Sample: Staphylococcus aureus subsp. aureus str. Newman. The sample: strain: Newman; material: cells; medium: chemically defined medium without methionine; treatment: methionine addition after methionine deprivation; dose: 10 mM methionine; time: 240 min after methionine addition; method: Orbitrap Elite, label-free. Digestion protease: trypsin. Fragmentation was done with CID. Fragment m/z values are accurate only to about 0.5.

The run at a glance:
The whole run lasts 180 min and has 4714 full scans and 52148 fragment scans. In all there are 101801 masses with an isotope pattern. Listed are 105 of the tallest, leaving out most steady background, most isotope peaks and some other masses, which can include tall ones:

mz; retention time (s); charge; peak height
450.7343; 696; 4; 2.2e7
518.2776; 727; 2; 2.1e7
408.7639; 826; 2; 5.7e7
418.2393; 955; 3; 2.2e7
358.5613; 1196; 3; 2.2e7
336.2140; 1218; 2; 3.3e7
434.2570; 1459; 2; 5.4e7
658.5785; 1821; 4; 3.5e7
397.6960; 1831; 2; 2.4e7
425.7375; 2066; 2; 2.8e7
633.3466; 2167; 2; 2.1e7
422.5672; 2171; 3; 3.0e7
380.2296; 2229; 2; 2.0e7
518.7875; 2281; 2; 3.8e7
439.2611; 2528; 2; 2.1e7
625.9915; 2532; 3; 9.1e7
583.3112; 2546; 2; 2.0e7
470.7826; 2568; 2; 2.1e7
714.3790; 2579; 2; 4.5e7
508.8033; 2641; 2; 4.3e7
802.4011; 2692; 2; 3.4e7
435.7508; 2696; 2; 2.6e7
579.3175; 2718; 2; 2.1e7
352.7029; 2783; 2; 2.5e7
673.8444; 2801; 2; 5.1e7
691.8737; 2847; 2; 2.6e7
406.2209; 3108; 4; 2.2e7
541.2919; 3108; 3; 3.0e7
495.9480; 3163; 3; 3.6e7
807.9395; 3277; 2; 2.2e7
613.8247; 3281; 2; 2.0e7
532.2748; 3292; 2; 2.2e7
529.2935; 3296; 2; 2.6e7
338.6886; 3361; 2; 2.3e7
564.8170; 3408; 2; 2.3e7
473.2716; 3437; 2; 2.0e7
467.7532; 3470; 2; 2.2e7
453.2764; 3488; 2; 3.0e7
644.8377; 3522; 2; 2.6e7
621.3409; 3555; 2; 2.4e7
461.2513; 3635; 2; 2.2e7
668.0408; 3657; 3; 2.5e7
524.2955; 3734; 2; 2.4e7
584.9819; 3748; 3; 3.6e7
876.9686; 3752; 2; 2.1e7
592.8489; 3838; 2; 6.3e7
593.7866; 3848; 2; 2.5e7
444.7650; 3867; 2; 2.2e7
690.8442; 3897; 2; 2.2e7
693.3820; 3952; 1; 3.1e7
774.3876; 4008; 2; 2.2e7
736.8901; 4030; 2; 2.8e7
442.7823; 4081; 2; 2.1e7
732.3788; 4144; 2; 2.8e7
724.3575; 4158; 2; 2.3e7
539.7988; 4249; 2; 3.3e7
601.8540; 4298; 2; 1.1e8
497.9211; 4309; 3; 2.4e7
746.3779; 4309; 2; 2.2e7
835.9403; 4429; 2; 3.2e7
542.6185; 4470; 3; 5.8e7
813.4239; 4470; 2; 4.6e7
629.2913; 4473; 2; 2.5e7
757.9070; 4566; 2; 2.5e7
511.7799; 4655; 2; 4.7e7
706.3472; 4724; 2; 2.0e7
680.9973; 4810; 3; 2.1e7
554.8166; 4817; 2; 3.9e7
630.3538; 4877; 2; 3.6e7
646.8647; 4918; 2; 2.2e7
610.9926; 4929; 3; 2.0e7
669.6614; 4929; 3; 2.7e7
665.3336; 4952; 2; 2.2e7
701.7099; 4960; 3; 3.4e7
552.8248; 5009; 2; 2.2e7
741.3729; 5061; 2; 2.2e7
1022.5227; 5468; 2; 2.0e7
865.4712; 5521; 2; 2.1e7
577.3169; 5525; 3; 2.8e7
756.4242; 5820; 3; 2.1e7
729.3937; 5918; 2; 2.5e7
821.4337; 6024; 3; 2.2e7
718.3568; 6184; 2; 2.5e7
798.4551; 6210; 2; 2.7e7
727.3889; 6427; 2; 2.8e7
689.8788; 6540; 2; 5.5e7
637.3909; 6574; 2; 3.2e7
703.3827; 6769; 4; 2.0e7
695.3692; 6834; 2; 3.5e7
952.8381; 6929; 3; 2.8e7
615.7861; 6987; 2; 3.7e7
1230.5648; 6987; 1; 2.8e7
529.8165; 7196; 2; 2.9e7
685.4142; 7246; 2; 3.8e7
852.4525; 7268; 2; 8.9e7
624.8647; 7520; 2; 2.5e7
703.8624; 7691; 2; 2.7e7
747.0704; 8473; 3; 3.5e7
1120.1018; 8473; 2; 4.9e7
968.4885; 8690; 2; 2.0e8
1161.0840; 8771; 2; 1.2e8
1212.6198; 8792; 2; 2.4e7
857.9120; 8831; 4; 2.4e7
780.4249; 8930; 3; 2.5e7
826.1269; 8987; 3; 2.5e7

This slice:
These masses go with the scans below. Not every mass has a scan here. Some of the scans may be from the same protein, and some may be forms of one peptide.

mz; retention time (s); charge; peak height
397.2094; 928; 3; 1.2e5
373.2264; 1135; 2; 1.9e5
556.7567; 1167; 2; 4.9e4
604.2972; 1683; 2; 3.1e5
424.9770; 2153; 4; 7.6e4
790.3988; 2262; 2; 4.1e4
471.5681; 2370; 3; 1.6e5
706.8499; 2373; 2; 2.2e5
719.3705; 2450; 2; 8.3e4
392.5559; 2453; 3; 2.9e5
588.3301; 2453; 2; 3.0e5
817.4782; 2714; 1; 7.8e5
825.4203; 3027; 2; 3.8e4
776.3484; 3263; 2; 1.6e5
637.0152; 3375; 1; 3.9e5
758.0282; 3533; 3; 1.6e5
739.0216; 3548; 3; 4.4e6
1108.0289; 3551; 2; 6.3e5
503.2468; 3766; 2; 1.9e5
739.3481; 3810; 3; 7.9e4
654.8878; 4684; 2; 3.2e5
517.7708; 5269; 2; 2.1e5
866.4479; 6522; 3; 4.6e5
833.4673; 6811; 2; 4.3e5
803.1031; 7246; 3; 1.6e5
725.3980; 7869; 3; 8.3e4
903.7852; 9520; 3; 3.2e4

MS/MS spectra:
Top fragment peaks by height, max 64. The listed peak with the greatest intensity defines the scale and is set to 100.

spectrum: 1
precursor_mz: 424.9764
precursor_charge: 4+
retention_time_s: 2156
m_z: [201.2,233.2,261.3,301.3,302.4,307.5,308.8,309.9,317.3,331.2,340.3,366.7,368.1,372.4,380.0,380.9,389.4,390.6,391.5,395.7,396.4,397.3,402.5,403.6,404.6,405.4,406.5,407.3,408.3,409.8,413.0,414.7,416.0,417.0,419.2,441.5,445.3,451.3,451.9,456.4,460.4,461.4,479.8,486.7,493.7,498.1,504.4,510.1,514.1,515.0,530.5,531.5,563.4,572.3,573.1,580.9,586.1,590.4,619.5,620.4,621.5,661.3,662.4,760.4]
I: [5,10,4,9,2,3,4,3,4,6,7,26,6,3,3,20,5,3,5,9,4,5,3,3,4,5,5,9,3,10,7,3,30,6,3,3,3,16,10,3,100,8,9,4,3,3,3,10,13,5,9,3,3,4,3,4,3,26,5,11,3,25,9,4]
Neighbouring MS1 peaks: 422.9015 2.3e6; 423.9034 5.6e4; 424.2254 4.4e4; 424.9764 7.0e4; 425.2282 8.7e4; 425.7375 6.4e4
Ranked matches:
- EMDRFVEVKPYKR (60%)
Interpreted peaks: 563.4 is y4; 395.7 is y6^2 +VK; 460.4 is y7^2 +E; 510.1 is y8^2 +V; 479.8 is y11^3 +DRF; 451.3 is y7-H2O^2; 514.1 is b4-H2O; 380.9 is b6-H2O^2; 233.2 is a2; 661.3 is y10^2 or b5-H2O; 515.0 is b4-H2O isotope

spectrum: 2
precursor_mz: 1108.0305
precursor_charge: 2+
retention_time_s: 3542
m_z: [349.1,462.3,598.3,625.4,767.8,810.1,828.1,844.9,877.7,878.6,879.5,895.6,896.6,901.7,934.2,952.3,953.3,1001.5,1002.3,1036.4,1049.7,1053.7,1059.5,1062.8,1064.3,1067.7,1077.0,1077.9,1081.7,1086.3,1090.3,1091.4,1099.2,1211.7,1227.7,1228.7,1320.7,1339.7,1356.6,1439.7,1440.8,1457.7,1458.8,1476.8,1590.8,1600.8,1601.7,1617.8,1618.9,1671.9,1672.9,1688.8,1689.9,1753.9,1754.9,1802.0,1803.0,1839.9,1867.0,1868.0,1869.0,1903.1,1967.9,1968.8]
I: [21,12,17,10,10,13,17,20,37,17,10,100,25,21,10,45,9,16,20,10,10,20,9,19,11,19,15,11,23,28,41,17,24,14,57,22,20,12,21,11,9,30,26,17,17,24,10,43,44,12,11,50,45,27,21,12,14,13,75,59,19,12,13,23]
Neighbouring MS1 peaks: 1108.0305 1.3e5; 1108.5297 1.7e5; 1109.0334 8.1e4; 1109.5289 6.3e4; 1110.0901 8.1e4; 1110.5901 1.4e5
Ranked matches:
- VNVTLAC[Carbamidomethyl]TEC[Carbamidomethyl]GDRNYITTK (99%)
Interpreted peaks: 462.3 is y4; 625.4 is y5 +Y; 895.6 is y7 +RN; 1067.7 is y9 +GD; 1227.7 is y10 +C[Carbamidomethyl]; 1356.6 is y11 +E; 1457.7 is y12 +T; 1617.8 is y13 +C[Carbamidomethyl]; 1688.8 is y14 +A; 844.9 is y14^2; 901.7 is y15^2 +L; 1903.1 is y16 +T; 952.3 is y16^2; 1001.5 is y17^2 +V; 598.3 is b6; 1320.7 is b12; 1476.8 is b13 +R; 1590.8 is b14 +N; 1753.9 is b15 +Y; 877.7 is b15^2; 1867.0 is b16 +I; 934.2 is b16^2; 1967.9 is b17 +T; 1339.7 is y11-NH3; 1439.7 is y12-H2O; 1600.8 is y13-NH3; 1049.7 is y18-H2O^2 or y9-H2O; 1099.2 is parent-H2O^2; 896.6 is y7 isotope; 1228.7 is y10 isotope; 1440.8 is y12-H2O isotope; 1601.7 is y13-NH3 isotope; 1618.9 is y13 isotope; 1689.9 is y14 isotope; 1754.9 is b15 isotope; 1868.0 is b16 isotope

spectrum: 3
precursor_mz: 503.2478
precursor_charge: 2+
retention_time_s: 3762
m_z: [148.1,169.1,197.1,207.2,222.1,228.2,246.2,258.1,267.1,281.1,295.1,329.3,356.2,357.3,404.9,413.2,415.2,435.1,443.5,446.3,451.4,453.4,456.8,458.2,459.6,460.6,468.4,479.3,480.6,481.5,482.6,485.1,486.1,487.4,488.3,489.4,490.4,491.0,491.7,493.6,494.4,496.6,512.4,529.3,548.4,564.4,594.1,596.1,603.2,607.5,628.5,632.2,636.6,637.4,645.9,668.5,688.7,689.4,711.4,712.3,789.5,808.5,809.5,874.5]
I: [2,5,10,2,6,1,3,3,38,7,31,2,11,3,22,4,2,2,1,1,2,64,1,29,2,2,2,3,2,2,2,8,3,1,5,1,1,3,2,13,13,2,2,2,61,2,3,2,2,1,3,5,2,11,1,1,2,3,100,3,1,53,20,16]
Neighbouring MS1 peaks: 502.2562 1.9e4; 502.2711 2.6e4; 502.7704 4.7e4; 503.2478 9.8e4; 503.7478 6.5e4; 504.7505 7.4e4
Ranked matches:
- MYYPYLR (90%)
Interpreted peaks: 451.4 is y3 +YLR; 548.4 is y4 +P; 711.4 is y5 +Y; 356.2 is y5^2; 874.5 is y6 +Y; 295.1 is b2 +MY; 458.2 is b3 +Y; 267.1 is a2; 494.4 is parent-H2O^2; 712.3 is y5 isotope

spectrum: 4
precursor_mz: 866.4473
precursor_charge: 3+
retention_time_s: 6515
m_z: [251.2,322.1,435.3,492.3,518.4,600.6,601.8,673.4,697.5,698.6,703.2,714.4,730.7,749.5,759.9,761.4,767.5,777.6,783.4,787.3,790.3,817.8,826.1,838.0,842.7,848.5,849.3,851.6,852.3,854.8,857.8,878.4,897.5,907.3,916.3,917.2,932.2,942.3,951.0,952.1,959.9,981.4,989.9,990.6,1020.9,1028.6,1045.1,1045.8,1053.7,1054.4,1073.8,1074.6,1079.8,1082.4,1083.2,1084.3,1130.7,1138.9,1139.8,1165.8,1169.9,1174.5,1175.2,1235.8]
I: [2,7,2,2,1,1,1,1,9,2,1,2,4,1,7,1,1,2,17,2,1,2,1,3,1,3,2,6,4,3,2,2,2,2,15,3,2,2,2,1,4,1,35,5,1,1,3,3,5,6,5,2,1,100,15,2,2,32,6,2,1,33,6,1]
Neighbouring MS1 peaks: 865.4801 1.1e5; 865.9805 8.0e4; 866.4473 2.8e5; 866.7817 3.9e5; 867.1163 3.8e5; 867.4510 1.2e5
Ranked matches:
- SYALGQFEELNENNKYPGLGLIK (70%)
- SYAIGQFEELNENNKYPGLGLIK (30%)
Interpreted peaks for the leading candidate: 697.5 is y7; 730.7 is y13^2; 787.3 is y14^2 +L; 851.6 is y15^2 +E; 916.3 is y16^2 +E; 989.9 is y17^2 +F; 1053.7 is y18^2 +Q; 1082.4 is y19^2 +G; 1138.9 is y20^2 +L; 1174.5 is y21^2 +A; 783.4 is y21^3; 322.1 is b3 +SYA; 435.3 is b4 +L; 698.6 is y7 isotope

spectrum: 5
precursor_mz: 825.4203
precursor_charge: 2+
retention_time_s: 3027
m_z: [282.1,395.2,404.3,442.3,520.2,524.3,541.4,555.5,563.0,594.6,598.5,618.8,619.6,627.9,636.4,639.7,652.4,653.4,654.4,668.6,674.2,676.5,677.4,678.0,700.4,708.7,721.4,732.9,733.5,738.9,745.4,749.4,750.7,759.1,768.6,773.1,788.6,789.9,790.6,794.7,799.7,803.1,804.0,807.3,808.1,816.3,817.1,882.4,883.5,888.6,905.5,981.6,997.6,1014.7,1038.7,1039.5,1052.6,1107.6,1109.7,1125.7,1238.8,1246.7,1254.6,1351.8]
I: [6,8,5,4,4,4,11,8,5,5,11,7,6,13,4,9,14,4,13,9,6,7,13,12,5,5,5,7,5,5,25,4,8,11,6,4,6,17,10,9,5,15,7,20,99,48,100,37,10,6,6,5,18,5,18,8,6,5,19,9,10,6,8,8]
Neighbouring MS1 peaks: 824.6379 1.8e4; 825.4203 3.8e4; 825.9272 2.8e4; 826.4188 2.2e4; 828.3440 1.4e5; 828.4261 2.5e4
Ranked matches: unknown

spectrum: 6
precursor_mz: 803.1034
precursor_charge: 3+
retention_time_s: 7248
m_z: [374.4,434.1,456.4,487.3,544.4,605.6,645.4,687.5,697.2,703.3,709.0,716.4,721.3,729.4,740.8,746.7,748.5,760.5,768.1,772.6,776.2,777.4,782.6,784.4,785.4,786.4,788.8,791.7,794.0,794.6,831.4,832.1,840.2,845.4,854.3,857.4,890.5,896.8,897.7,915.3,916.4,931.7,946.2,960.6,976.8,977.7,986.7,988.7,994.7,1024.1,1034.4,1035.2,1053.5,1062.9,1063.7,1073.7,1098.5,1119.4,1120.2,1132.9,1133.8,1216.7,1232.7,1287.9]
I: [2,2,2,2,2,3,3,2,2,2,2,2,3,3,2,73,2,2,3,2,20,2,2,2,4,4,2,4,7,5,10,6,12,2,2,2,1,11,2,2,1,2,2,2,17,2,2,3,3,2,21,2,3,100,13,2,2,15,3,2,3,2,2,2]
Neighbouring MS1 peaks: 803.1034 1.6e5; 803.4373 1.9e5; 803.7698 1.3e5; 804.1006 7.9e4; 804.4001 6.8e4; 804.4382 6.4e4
Ranked matches:
- GLIGDC[Carbamidomethyl]IQPIIEPIKYTTTFK (90%)
Interpreted peaks: 776.2 is y13^2; 840.2 is y14^2 +Q; 896.8 is y15^2 +I; 976.8 is y16^2 +C[Carbamidomethyl]; 1034.4 is y17^2 +D; 1062.9 is y18^2 +G; 1119.4 is y19^2 +I; 746.7 is y19^3; 729.4 is b7; 857.4 is b8 +Q; 831.4 is y14-H2O^2 or y14-NH3^2

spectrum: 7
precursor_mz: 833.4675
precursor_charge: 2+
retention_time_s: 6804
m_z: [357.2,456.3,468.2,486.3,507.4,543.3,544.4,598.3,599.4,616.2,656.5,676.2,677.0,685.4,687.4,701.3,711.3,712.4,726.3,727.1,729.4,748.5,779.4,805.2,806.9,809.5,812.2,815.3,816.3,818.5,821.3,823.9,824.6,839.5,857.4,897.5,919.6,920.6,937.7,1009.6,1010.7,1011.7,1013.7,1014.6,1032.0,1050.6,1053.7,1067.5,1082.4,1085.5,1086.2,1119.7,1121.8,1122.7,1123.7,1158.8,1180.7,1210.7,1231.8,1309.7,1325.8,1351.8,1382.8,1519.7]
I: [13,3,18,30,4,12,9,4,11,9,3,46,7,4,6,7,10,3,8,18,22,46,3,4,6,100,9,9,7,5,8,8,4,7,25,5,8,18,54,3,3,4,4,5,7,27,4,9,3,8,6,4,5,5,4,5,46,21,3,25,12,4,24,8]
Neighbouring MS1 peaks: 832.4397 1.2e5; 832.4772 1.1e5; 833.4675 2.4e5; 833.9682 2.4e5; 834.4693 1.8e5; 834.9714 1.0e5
Compared with scan 6, this peptide measures about 741.37 Da lighter. Shared peaks include scan 6's b7 and b8. Shifted by that mass, divided by the ion's charge: scan 6's y19^2 to 748.5 (y13^2 here).
Ranked matches:
- GLIGDC[Carbamidomethyl]IQPIIEPIK (99%)
Interpreted peaks: 357.2 is y3 +PIK; 486.3 is y4 +E; 599.4 is y5 +I; 712.4 is y6 +I; 809.5 is y7 +P; 937.7 is y8 +Q; 1050.6 is y9 +I; 1210.7 is y10 +C[Carbamidomethyl]; 1325.8 is y11 +D; 1382.8 is y12 +G; 748.5 is y13^2 +I; 456.3 is b5; 616.2 is b6 +C[Carbamidomethyl]; 729.4 is b7 +I; 857.4 is b8 +Q; 1067.5 is b10 +PI; 1180.7 is b11 +I; 1309.7 is b12 +E; 1519.7 is b14 +PI; 468.2 is y4-H2O; 919.6 is y8-H2O; 920.6 is y8-NH3; 598.3 is b6-H2O; 711.3 is b7-H2O; 839.5 is b8-H2O; 824.6 is parent-H2O^2

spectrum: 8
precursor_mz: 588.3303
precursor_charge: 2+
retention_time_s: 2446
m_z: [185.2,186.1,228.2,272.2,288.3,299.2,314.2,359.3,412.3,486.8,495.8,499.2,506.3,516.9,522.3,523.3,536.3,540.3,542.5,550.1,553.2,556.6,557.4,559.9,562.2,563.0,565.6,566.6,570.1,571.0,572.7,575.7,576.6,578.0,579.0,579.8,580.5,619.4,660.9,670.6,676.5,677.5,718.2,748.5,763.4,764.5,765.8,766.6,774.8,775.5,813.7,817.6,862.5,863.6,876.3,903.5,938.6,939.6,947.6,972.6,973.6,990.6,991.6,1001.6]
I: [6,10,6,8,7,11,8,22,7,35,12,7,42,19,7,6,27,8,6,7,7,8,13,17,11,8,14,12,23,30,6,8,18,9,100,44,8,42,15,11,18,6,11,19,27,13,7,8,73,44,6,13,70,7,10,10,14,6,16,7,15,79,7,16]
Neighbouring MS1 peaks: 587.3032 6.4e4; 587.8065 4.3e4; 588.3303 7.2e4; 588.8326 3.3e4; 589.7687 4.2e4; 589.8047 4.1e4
Ranked matches:
- GKQNELFAIR (99%)
Interpreted peaks: 288.3 is y2 +IR; 359.3 is y3 +A; 506.3 is y4 +F; 619.4 is y5 +L; 748.5 is y6 +E; 862.5 is y7 +N; 990.6 is y8 +Q; 495.8 is y8^2; 559.9 is y9^2 +K; 186.1 is b2 +GK; 314.2 is b3 +Q; 557.4 is b5 +NE; 817.6 is b7 +LF; 1001.6 is b9 +AI; 972.6 is y8-H2O; 540.3 is b5-NH3; 973.6 is y8-NH3 or a9; 579.0 is parent-H2O^2; 863.6 is y7 isotope; 991.6 is y8 isotope

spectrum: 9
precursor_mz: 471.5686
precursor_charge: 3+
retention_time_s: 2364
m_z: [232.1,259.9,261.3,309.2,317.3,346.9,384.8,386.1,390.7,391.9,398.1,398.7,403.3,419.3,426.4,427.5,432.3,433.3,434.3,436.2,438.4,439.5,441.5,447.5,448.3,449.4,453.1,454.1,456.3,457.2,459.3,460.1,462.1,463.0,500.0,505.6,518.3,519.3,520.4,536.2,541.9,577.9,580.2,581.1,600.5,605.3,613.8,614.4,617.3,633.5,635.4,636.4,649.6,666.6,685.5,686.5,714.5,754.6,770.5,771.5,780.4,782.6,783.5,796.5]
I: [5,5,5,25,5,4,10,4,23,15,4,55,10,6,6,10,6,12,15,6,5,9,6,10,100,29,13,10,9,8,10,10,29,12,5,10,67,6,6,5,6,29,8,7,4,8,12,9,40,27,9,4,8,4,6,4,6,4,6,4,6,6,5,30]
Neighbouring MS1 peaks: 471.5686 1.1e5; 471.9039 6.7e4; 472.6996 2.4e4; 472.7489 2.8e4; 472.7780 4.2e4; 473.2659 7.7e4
Ranked matches:
- GHVPELYVDNNR (99%)
Interpreted peaks: 403.3 is y3 +NNR; 518.3 is y4 +D; 617.3 is y5 +V; 780.4 is y6 +Y; 390.7 is y6^2; 447.5 is y7^2 +L; 520.4 is b5; 633.5 is b6 +L; 317.3 is b6^2; 796.5 is b7 +Y; 398.7 is b7^2; 448.3 is b8^2 +V; 439.5 is b8-H2O^2; 519.3 is y4 isotope

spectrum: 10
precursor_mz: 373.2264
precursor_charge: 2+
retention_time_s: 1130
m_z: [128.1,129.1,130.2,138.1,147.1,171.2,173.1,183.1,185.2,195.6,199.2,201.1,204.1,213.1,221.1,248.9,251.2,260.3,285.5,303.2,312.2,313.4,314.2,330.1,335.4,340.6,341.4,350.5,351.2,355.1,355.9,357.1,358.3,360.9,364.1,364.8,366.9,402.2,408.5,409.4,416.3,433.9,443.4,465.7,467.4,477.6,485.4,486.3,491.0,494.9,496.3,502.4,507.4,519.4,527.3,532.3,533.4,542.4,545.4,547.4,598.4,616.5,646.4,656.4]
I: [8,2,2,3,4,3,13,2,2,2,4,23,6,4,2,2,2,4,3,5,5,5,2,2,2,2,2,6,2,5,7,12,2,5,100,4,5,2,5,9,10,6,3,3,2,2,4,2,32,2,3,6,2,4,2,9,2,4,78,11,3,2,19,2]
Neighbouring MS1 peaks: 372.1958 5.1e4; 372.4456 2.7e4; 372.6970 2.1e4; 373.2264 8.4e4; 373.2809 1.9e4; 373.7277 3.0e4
Ranked matches: not identified

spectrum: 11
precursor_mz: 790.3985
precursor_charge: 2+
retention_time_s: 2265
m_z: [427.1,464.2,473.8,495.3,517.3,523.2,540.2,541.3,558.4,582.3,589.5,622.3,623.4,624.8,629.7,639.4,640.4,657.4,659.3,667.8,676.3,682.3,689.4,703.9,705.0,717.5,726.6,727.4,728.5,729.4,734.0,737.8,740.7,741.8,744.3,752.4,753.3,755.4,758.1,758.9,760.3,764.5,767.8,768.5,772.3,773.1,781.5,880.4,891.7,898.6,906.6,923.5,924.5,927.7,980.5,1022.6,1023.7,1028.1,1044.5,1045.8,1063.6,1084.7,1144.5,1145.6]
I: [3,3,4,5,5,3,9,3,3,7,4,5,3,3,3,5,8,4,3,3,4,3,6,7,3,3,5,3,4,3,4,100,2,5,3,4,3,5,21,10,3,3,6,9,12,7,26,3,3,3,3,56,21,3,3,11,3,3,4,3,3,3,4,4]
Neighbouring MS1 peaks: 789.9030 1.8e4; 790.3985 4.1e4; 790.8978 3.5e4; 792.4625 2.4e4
Ranked matches:
- NNESIVPHGDTQLR (90%)
Interpreted peaks: 517.3 is y4; 689.4 is y6 +GD; 923.5 is y8 +PH; 1022.6 is y9 +V; 558.4 is b5; 657.4 is b6 +V; 1063.6 is b10; 427.1 is b4-H2O; 540.2 is b5-H2O; 639.4 is b6-H2O; 640.4 is b6-NH3; 781.5 is parent-H2O^2; 924.5 is y8 isotope; 1023.7 is y9 isotope

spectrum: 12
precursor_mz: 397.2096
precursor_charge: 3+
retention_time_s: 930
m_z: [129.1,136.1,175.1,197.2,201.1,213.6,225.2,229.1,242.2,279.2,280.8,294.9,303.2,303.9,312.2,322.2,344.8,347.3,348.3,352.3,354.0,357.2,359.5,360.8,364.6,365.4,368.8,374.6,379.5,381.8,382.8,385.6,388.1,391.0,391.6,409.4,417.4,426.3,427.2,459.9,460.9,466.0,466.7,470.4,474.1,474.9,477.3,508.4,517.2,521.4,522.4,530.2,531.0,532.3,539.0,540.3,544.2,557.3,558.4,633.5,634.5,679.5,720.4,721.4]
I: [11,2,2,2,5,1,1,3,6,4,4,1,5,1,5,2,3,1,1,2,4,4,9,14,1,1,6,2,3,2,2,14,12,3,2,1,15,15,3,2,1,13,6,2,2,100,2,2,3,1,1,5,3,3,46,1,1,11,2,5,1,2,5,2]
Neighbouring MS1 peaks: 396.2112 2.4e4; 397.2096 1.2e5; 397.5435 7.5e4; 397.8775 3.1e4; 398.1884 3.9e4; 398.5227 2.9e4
Ranked matches:
- LKDIYMNHR (99%)
Interpreted peaks: 312.2 is y2 +HR; 426.3 is y3 +N; 557.3 is y4 +M; 279.2 is y4^2; 720.4 is y5 +Y; 360.8 is y5^2; 417.4 is y6^2 +I; 474.9 is y7^2 +D; 539.0 is y8^2 +K; 359.5 is y8^3; 242.2 is b2 +LK; 357.2 is b3 +D; 470.4 is b4 +I; 633.5 is b5 +Y; 382.8 is b6^2 +M; 136.1 is immonium Y; 427.2 is y3 isotope; 558.4 is y4 isotope; 634.5 is b5 isotope; 721.4 is y5 isotope

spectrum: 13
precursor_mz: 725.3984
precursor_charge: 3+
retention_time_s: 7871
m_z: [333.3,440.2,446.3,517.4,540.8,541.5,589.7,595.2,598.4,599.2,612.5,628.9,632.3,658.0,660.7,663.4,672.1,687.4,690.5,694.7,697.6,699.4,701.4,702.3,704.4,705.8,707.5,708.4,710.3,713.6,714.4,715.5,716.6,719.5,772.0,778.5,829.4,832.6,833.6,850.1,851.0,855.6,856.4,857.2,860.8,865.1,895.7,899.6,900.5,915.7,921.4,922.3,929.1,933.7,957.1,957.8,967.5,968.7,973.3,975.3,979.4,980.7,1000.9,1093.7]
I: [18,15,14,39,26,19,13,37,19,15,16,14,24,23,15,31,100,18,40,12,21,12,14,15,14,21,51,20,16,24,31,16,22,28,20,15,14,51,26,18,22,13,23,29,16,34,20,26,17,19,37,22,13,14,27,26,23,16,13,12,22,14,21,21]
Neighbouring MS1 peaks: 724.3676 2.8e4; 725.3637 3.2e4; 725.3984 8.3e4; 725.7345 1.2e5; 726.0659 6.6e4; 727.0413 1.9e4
Ranked matches:
- LQQEKVELLNFISDAIASR (99%)
Interpreted peaks: 333.3 is y3 +ASR; 446.3 is y4 +I; 517.4 is y5 +A; 632.3 is y6 +D; 719.5 is y7 +S; 832.6 is y8 +I; 1093.7 is y10 +NF; 660.7 is y12^2 +LL; 967.5 is y17^2; 855.6 is b7; 541.5 is b9^2 +LL; 598.4 is b10^2 +N; 672.1 is b11^2 +F; 772.0 is b13^2 +IS; 865.1 is b15^2 +DA; 921.4 is b16^2 +I; 957.1 is b17^2 +A; 1000.9 is b18^2 +S; 833.6 is y8 isotope

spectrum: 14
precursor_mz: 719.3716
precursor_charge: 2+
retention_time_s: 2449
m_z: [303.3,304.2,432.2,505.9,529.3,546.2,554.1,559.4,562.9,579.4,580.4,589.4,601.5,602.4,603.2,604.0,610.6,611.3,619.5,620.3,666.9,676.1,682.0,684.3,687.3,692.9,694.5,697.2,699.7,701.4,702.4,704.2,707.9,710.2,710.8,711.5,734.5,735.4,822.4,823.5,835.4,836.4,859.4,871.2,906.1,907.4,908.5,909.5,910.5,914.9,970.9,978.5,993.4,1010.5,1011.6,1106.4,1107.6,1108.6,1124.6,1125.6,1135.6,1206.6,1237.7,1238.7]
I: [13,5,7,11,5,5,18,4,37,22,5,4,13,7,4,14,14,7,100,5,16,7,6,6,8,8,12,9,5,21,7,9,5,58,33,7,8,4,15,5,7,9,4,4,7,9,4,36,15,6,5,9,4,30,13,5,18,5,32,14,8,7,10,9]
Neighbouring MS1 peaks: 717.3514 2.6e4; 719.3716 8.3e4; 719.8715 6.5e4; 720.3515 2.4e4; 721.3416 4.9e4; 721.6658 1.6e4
Ranked matches:
- SIINTSQDFEKR (99%)
Interpreted peaks: 303.3 is y2 +KR; 432.2 is y3 +E; 579.4 is y4 +F; 694.5 is y5 +D; 822.4 is y6 +Q; 909.5 is y7 +S; 1010.5 is y8 +T; 505.9 is y8^2; 1124.6 is y9 +N; 562.9 is y9^2; 1237.7 is y10 +I; 619.5 is y10^2; 676.1 is y11^2 +I; 529.3 is b5; 859.4 is b8 +SQD; 1135.6 is b10 +FE; 993.4 is y8-NH3; 610.6 is y10-H2O^2; 666.9 is y11-H2O^2; 978.5 is a9; 1107.6 is a10 or y9-NH3; 710.2 is parent-H2O^2; 580.4 is y4 isotope; 823.5 is y6 isotope; 910.5 is y7 isotope; 1011.6 is y8 isotope; 1125.6 is y9 isotope; 1238.7 is y10 isotope

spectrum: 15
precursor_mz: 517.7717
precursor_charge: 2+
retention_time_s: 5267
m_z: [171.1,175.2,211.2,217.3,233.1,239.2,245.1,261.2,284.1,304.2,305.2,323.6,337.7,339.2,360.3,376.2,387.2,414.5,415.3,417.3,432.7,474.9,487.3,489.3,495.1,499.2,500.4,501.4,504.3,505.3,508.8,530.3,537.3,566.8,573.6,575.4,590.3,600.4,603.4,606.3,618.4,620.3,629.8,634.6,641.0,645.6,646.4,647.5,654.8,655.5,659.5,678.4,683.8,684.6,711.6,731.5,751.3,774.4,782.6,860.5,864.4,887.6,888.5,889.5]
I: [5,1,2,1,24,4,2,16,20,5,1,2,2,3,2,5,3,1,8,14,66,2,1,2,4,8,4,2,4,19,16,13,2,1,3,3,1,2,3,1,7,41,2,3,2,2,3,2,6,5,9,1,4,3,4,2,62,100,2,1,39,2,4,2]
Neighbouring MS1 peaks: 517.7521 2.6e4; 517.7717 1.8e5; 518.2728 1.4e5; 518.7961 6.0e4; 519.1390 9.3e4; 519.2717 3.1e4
Ranked matches:
- GIIMDPFNK (99%)
Interpreted peaks: 261.2 is y2 +NK; 505.3 is y4 +PF; 620.3 is y5 +D; 751.3 is y6 +M; 376.2 is y6^2; 864.4 is y7 +I; 432.7 is y7^2; 171.1 is b2 +GI; 284.1 is b3 +I; 415.3 is b4 +M; 530.3 is b5 +D; 774.4 is b7 +PF; 888.5 is b8 +N; 387.2 is a4; 508.8 is parent-H2O^2; 889.5 is b8 isotope

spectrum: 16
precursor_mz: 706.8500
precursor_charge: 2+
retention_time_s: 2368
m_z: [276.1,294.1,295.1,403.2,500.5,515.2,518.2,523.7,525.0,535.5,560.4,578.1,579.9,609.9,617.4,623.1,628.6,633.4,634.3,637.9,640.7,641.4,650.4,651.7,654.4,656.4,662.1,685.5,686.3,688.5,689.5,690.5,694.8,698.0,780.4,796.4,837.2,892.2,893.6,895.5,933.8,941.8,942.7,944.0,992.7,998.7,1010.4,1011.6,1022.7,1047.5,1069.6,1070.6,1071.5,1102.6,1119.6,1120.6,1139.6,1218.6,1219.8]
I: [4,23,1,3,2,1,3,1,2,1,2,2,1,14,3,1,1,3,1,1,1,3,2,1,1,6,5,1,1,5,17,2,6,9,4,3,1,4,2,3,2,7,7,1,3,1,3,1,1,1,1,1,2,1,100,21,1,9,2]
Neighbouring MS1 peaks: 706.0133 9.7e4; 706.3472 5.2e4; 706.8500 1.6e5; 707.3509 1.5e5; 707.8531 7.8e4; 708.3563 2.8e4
The same neutral mass as scan 9, in a different charge state and at about the same time. Shared peaks include scan 9's b6, b7, y3, y4, y5 and y6.
Ranked matches:
- GHVPELYVDNNR (99%)
Interpreted peaks: 403.2 is y3 +NNR; 518.2 is y4 +D; 617.4 is y5 +V; 780.4 is y6 +Y; 893.6 is y7 +L; 1119.6 is y9 +PE; 560.4 is y9^2; 1218.6 is y10 +V; 609.9 is y10^2; 294.1 is b3 +GHV; 633.4 is b6 +PEL; 796.4 is b7 +Y; 895.5 is b8 +V; 1010.4 is b9 +D; 276.1 is b3-H2O; 698.0 is parent-H2O^2; 634.3 is b6 isotope; 1011.6 is b9 isotope; 1120.6 is y9 isotope; 1219.8 is y10 isotope

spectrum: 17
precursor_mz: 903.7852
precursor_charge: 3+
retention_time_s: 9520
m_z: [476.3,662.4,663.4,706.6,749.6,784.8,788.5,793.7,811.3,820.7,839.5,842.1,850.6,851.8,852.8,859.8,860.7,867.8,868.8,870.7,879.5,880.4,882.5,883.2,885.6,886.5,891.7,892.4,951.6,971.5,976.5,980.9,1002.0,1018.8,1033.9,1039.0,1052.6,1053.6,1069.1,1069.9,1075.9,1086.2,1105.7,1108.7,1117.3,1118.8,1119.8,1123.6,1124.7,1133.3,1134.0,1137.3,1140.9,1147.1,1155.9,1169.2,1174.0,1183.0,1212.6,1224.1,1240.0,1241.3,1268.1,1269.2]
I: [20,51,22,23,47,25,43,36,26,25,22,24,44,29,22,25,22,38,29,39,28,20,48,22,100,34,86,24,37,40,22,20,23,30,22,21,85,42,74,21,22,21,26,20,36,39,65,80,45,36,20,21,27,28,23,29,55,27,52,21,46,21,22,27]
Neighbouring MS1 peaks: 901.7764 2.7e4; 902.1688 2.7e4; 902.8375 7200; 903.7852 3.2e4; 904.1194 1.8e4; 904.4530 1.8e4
Ranked matches: unassigned

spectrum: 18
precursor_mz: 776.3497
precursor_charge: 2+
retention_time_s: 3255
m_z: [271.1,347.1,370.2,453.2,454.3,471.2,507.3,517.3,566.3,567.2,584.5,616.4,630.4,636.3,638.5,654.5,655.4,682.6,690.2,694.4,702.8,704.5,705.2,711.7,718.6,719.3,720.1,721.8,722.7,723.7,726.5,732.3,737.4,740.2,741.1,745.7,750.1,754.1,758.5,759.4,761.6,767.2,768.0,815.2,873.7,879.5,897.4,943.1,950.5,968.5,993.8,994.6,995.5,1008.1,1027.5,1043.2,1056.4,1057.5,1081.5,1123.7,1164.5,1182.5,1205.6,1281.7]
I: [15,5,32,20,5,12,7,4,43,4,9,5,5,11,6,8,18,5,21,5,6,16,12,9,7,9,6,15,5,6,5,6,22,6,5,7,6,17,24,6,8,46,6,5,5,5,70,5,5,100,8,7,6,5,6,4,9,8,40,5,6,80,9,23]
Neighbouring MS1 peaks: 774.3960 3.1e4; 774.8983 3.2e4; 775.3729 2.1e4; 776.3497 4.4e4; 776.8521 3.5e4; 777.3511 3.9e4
Ranked matches:
- [Carbamidomethyl]-VNVTLAC[Carbamidomethyl]TEC[Carbamidomethyl]GDR (65%)
Interpreted peaks: 347.1 is y3 +GDR; 507.3 is y4 +C[Carbamidomethyl]; 636.3 is y5 +E; 737.4 is y6 +T; 897.4 is y7 +C[Carbamidomethyl]; 968.5 is y8 +A; 1081.5 is y9 +L; 1182.5 is y10 +T; 1281.7 is y11 +V; 271.1 is b2 +[Carbamidomethyl]-VN; 370.2 is b3 +V; 471.2 is b4 +T; 584.5 is b5 +L; 655.4 is b6 +A; 1205.6 is b10; 719.3 is y6-H2O; 879.5 is y7-H2O; 950.5 is y8-H2O; 1164.5 is y10-H2O; 453.2 is b4-H2O; 566.3 is b5-H2O; 1027.5 is b9-H2O; 767.2 is parent-H2O^2

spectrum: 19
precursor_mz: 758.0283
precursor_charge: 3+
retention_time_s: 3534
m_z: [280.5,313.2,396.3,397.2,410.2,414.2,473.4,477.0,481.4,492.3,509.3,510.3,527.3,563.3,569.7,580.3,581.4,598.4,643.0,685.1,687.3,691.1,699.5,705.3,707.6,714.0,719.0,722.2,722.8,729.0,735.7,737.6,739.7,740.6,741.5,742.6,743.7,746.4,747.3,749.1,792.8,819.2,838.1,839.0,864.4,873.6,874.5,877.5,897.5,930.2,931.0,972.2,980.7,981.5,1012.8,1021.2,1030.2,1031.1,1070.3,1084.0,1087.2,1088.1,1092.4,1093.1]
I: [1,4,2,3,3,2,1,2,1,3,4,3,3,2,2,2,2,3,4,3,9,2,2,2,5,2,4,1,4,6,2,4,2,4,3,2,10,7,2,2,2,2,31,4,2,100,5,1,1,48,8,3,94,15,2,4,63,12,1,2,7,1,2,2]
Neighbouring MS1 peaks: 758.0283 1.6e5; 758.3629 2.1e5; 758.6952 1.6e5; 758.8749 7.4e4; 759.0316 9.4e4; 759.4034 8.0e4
Ranked matches:
- VNVTLAC[Carbamidomethyl]TEC[Carbamidomethyl]GD[Carbamidomethyl]RNYITTK (45%)
- VNVTLAC[Carbamidomethyl]TEC[Carbamidomethyl]GDRNYITTK[Carbamidomethyl] (10%)
- VNVTLAC[Carbamidomethyl]TE[Carbamidomethyl]C[Carbamidomethyl]GDRNYITTK (5%)
Interpreted peaks for the leading candidate: 643.0 is y10^2; 707.6 is y11^2 +E; 838.1 is y13^2 +C[Carbamidomethyl]T; 873.6 is y14^2 +A; 930.2 is y15^2 +L; 980.7 is y16^2 +T; 1030.2 is y17^2 +V; 687.3 is y17^3; 1087.2 is y18^2 +N; 313.2 is b3 +VNV; 414.2 is b4 +T; 527.3 is b5 +L; 598.4 is b6 +A; 396.3 is b4-H2O; 397.2 is b4-NH3; 509.3 is b5-H2O; 580.3 is b6-H2O

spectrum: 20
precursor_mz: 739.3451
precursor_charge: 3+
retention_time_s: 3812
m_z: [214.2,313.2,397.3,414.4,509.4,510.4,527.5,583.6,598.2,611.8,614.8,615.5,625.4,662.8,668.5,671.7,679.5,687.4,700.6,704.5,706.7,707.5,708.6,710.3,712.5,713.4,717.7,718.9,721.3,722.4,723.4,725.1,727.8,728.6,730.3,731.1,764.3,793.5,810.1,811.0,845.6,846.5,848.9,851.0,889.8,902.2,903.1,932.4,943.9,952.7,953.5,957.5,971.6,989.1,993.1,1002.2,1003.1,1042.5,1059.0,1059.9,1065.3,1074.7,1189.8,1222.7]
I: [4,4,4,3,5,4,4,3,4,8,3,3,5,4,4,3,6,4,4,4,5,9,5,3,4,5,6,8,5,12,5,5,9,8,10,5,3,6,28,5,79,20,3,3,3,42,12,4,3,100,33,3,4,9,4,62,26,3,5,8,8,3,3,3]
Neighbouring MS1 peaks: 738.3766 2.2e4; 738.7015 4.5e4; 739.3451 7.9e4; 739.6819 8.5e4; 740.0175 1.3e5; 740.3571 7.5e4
Compared with scan 2, the neutral mass is about 0.97 Da heavier. Recurring here: scan 2's b6, y5 and y16^2.
Ranked matches:
- VNVTLAC[Carbamidomethyl]TEC[Carbamidomethyl]GDRN[Deamidated]YITTK (85%)
Interpreted peaks: 625.4 is y5; 614.8 is y10^2; 679.5 is y11^2 +E; 810.1 is y13^2 +C[Carbamidomethyl]T; 845.6 is y14^2 +A; 902.2 is y15^2 +L; 952.7 is y16^2 +T; 1002.2 is y17^2 +V; 1059.0 is y18^2 +N; 214.2 is b2 +VN; 313.2 is b3 +V; 414.4 is b4 +T; 527.5 is b5 +L; 598.2 is b6 +A; 722.4 is y6-H2O; 397.3 is b4-NH3; 509.4 is b5-H2O

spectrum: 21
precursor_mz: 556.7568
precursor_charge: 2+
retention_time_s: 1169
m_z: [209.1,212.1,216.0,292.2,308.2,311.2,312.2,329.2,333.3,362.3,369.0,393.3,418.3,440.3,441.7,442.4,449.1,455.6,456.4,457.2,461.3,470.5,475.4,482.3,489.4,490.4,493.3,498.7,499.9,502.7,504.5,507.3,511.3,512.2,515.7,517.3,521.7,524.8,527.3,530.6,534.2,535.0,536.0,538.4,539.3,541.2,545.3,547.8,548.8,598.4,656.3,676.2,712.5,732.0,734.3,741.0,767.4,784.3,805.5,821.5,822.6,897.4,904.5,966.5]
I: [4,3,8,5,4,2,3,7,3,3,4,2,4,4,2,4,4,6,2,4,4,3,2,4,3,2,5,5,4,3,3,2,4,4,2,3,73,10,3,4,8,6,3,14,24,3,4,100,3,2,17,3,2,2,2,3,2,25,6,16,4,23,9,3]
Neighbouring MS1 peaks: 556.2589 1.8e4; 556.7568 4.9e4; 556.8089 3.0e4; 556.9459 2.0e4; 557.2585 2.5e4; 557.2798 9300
Ranked matches:
- NTLQYC[Carbamidomethyl]GEK (99%)
Interpreted peaks: 333.3 is y3 +GEK; 493.3 is y4 +C[Carbamidomethyl]; 656.3 is y5 +Y; 784.3 is y6 +Q; 897.4 is y7 +L; 329.2 is b3 +NTL; 457.2 is b4 +Q; 966.5 is b8; 311.2 is b3-H2O; 312.2 is b3-NH3; 547.8 is parent-H2O^2

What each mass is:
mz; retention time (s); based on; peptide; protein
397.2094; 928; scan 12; LKDIYMNHR; dnaI
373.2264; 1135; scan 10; unknown; -
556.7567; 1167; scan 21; NTLQYC[Carbamidomethyl]GEK; Uncharacterized protein (A0A0H3KA49)
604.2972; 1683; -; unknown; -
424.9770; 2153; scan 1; EMDRFVEVKPYKR (uncertain); rot, if the peptide is right
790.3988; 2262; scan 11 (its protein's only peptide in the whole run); NNESIVPHGDTQLR; Monovalent cation/H+ antiporter-2 (CPA2) family protein (A0A0H3K754) (rests on one peptide)
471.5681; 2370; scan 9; GHVPELYVDNNR; dnaI
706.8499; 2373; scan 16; GHVPELYVDNNR; dnaI
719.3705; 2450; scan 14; SIINTSQDFEKR; dnaI
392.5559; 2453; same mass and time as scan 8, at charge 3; GKQNELFAIR; Uncharacterized protein (A0A0H3KA49)
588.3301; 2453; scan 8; GKQNELFAIR; Uncharacterized protein (A0A0H3KA49)
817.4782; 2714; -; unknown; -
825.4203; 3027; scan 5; unknown; -
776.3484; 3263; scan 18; [Carbamidomethyl]-VNVTLAC[Carbamidomethyl]TEC[Carbamidomethyl]GDR (uncertain); rpmG3 (or a close relative), if the peptide is right
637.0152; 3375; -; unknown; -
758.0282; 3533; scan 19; VNVTLAC[Carbamidomethyl]TEC[Carbamidomethyl]GD[Carbamidomethyl]RNYITTK (only a guess); rpmG3 (or a close relative), if the peptide is right
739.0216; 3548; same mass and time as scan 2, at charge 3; VNVTLAC[Carbamidomethyl]TEC[Carbamidomethyl]GDRNYITTK; rpmG3 (or a close relative)
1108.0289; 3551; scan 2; VNVTLAC[Carbamidomethyl]TEC[Carbamidomethyl]GDRNYITTK; rpmG3 (or a close relative)
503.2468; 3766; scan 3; MYYPYLR; Uncharacterized protein (A0A0H3KA49)
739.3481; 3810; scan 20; VNVTLAC[Carbamidomethyl]TEC[Carbamidomethyl]GDRN[Deamidated]YITTK; rpmG3 (or a close relative)
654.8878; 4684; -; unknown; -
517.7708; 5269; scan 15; GIIMDPFNK; Uncharacterized protein (A0A0H3KA49)
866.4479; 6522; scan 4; SYALGQFEELNENNKYPGLGLIK (I or L uncertain); Uncharacterized protein (A0A0H3KA49)
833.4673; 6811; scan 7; GLIGDC[Carbamidomethyl]IQPIIEPIK; Uncharacterized protein (A0A0H3KA49)
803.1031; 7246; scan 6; GLIGDC[Carbamidomethyl]IQPIIEPIKYTTTFK; Uncharacterized protein (A0A0H3KA49)
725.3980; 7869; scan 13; LQQEKVELLNFISDAIASR; rot
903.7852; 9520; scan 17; unknown; -

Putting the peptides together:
- Scans 3, 4, 6, 7, 8, 15 and 21: 7 peptides of Uncharacterized protein (NWMN_0141, A0A0H3KA49). These scans cover residues 1-17, 23-52, 152-160 and 263-285 of its 307 residues.
- Scans 9, 12, 14 and 16: 3 peptides of Primosomal protein DnaI (dnaI, A0A0H3K8Y4). These scans cover residues 6-17, 78-89 and 127-135 of its 306 residues.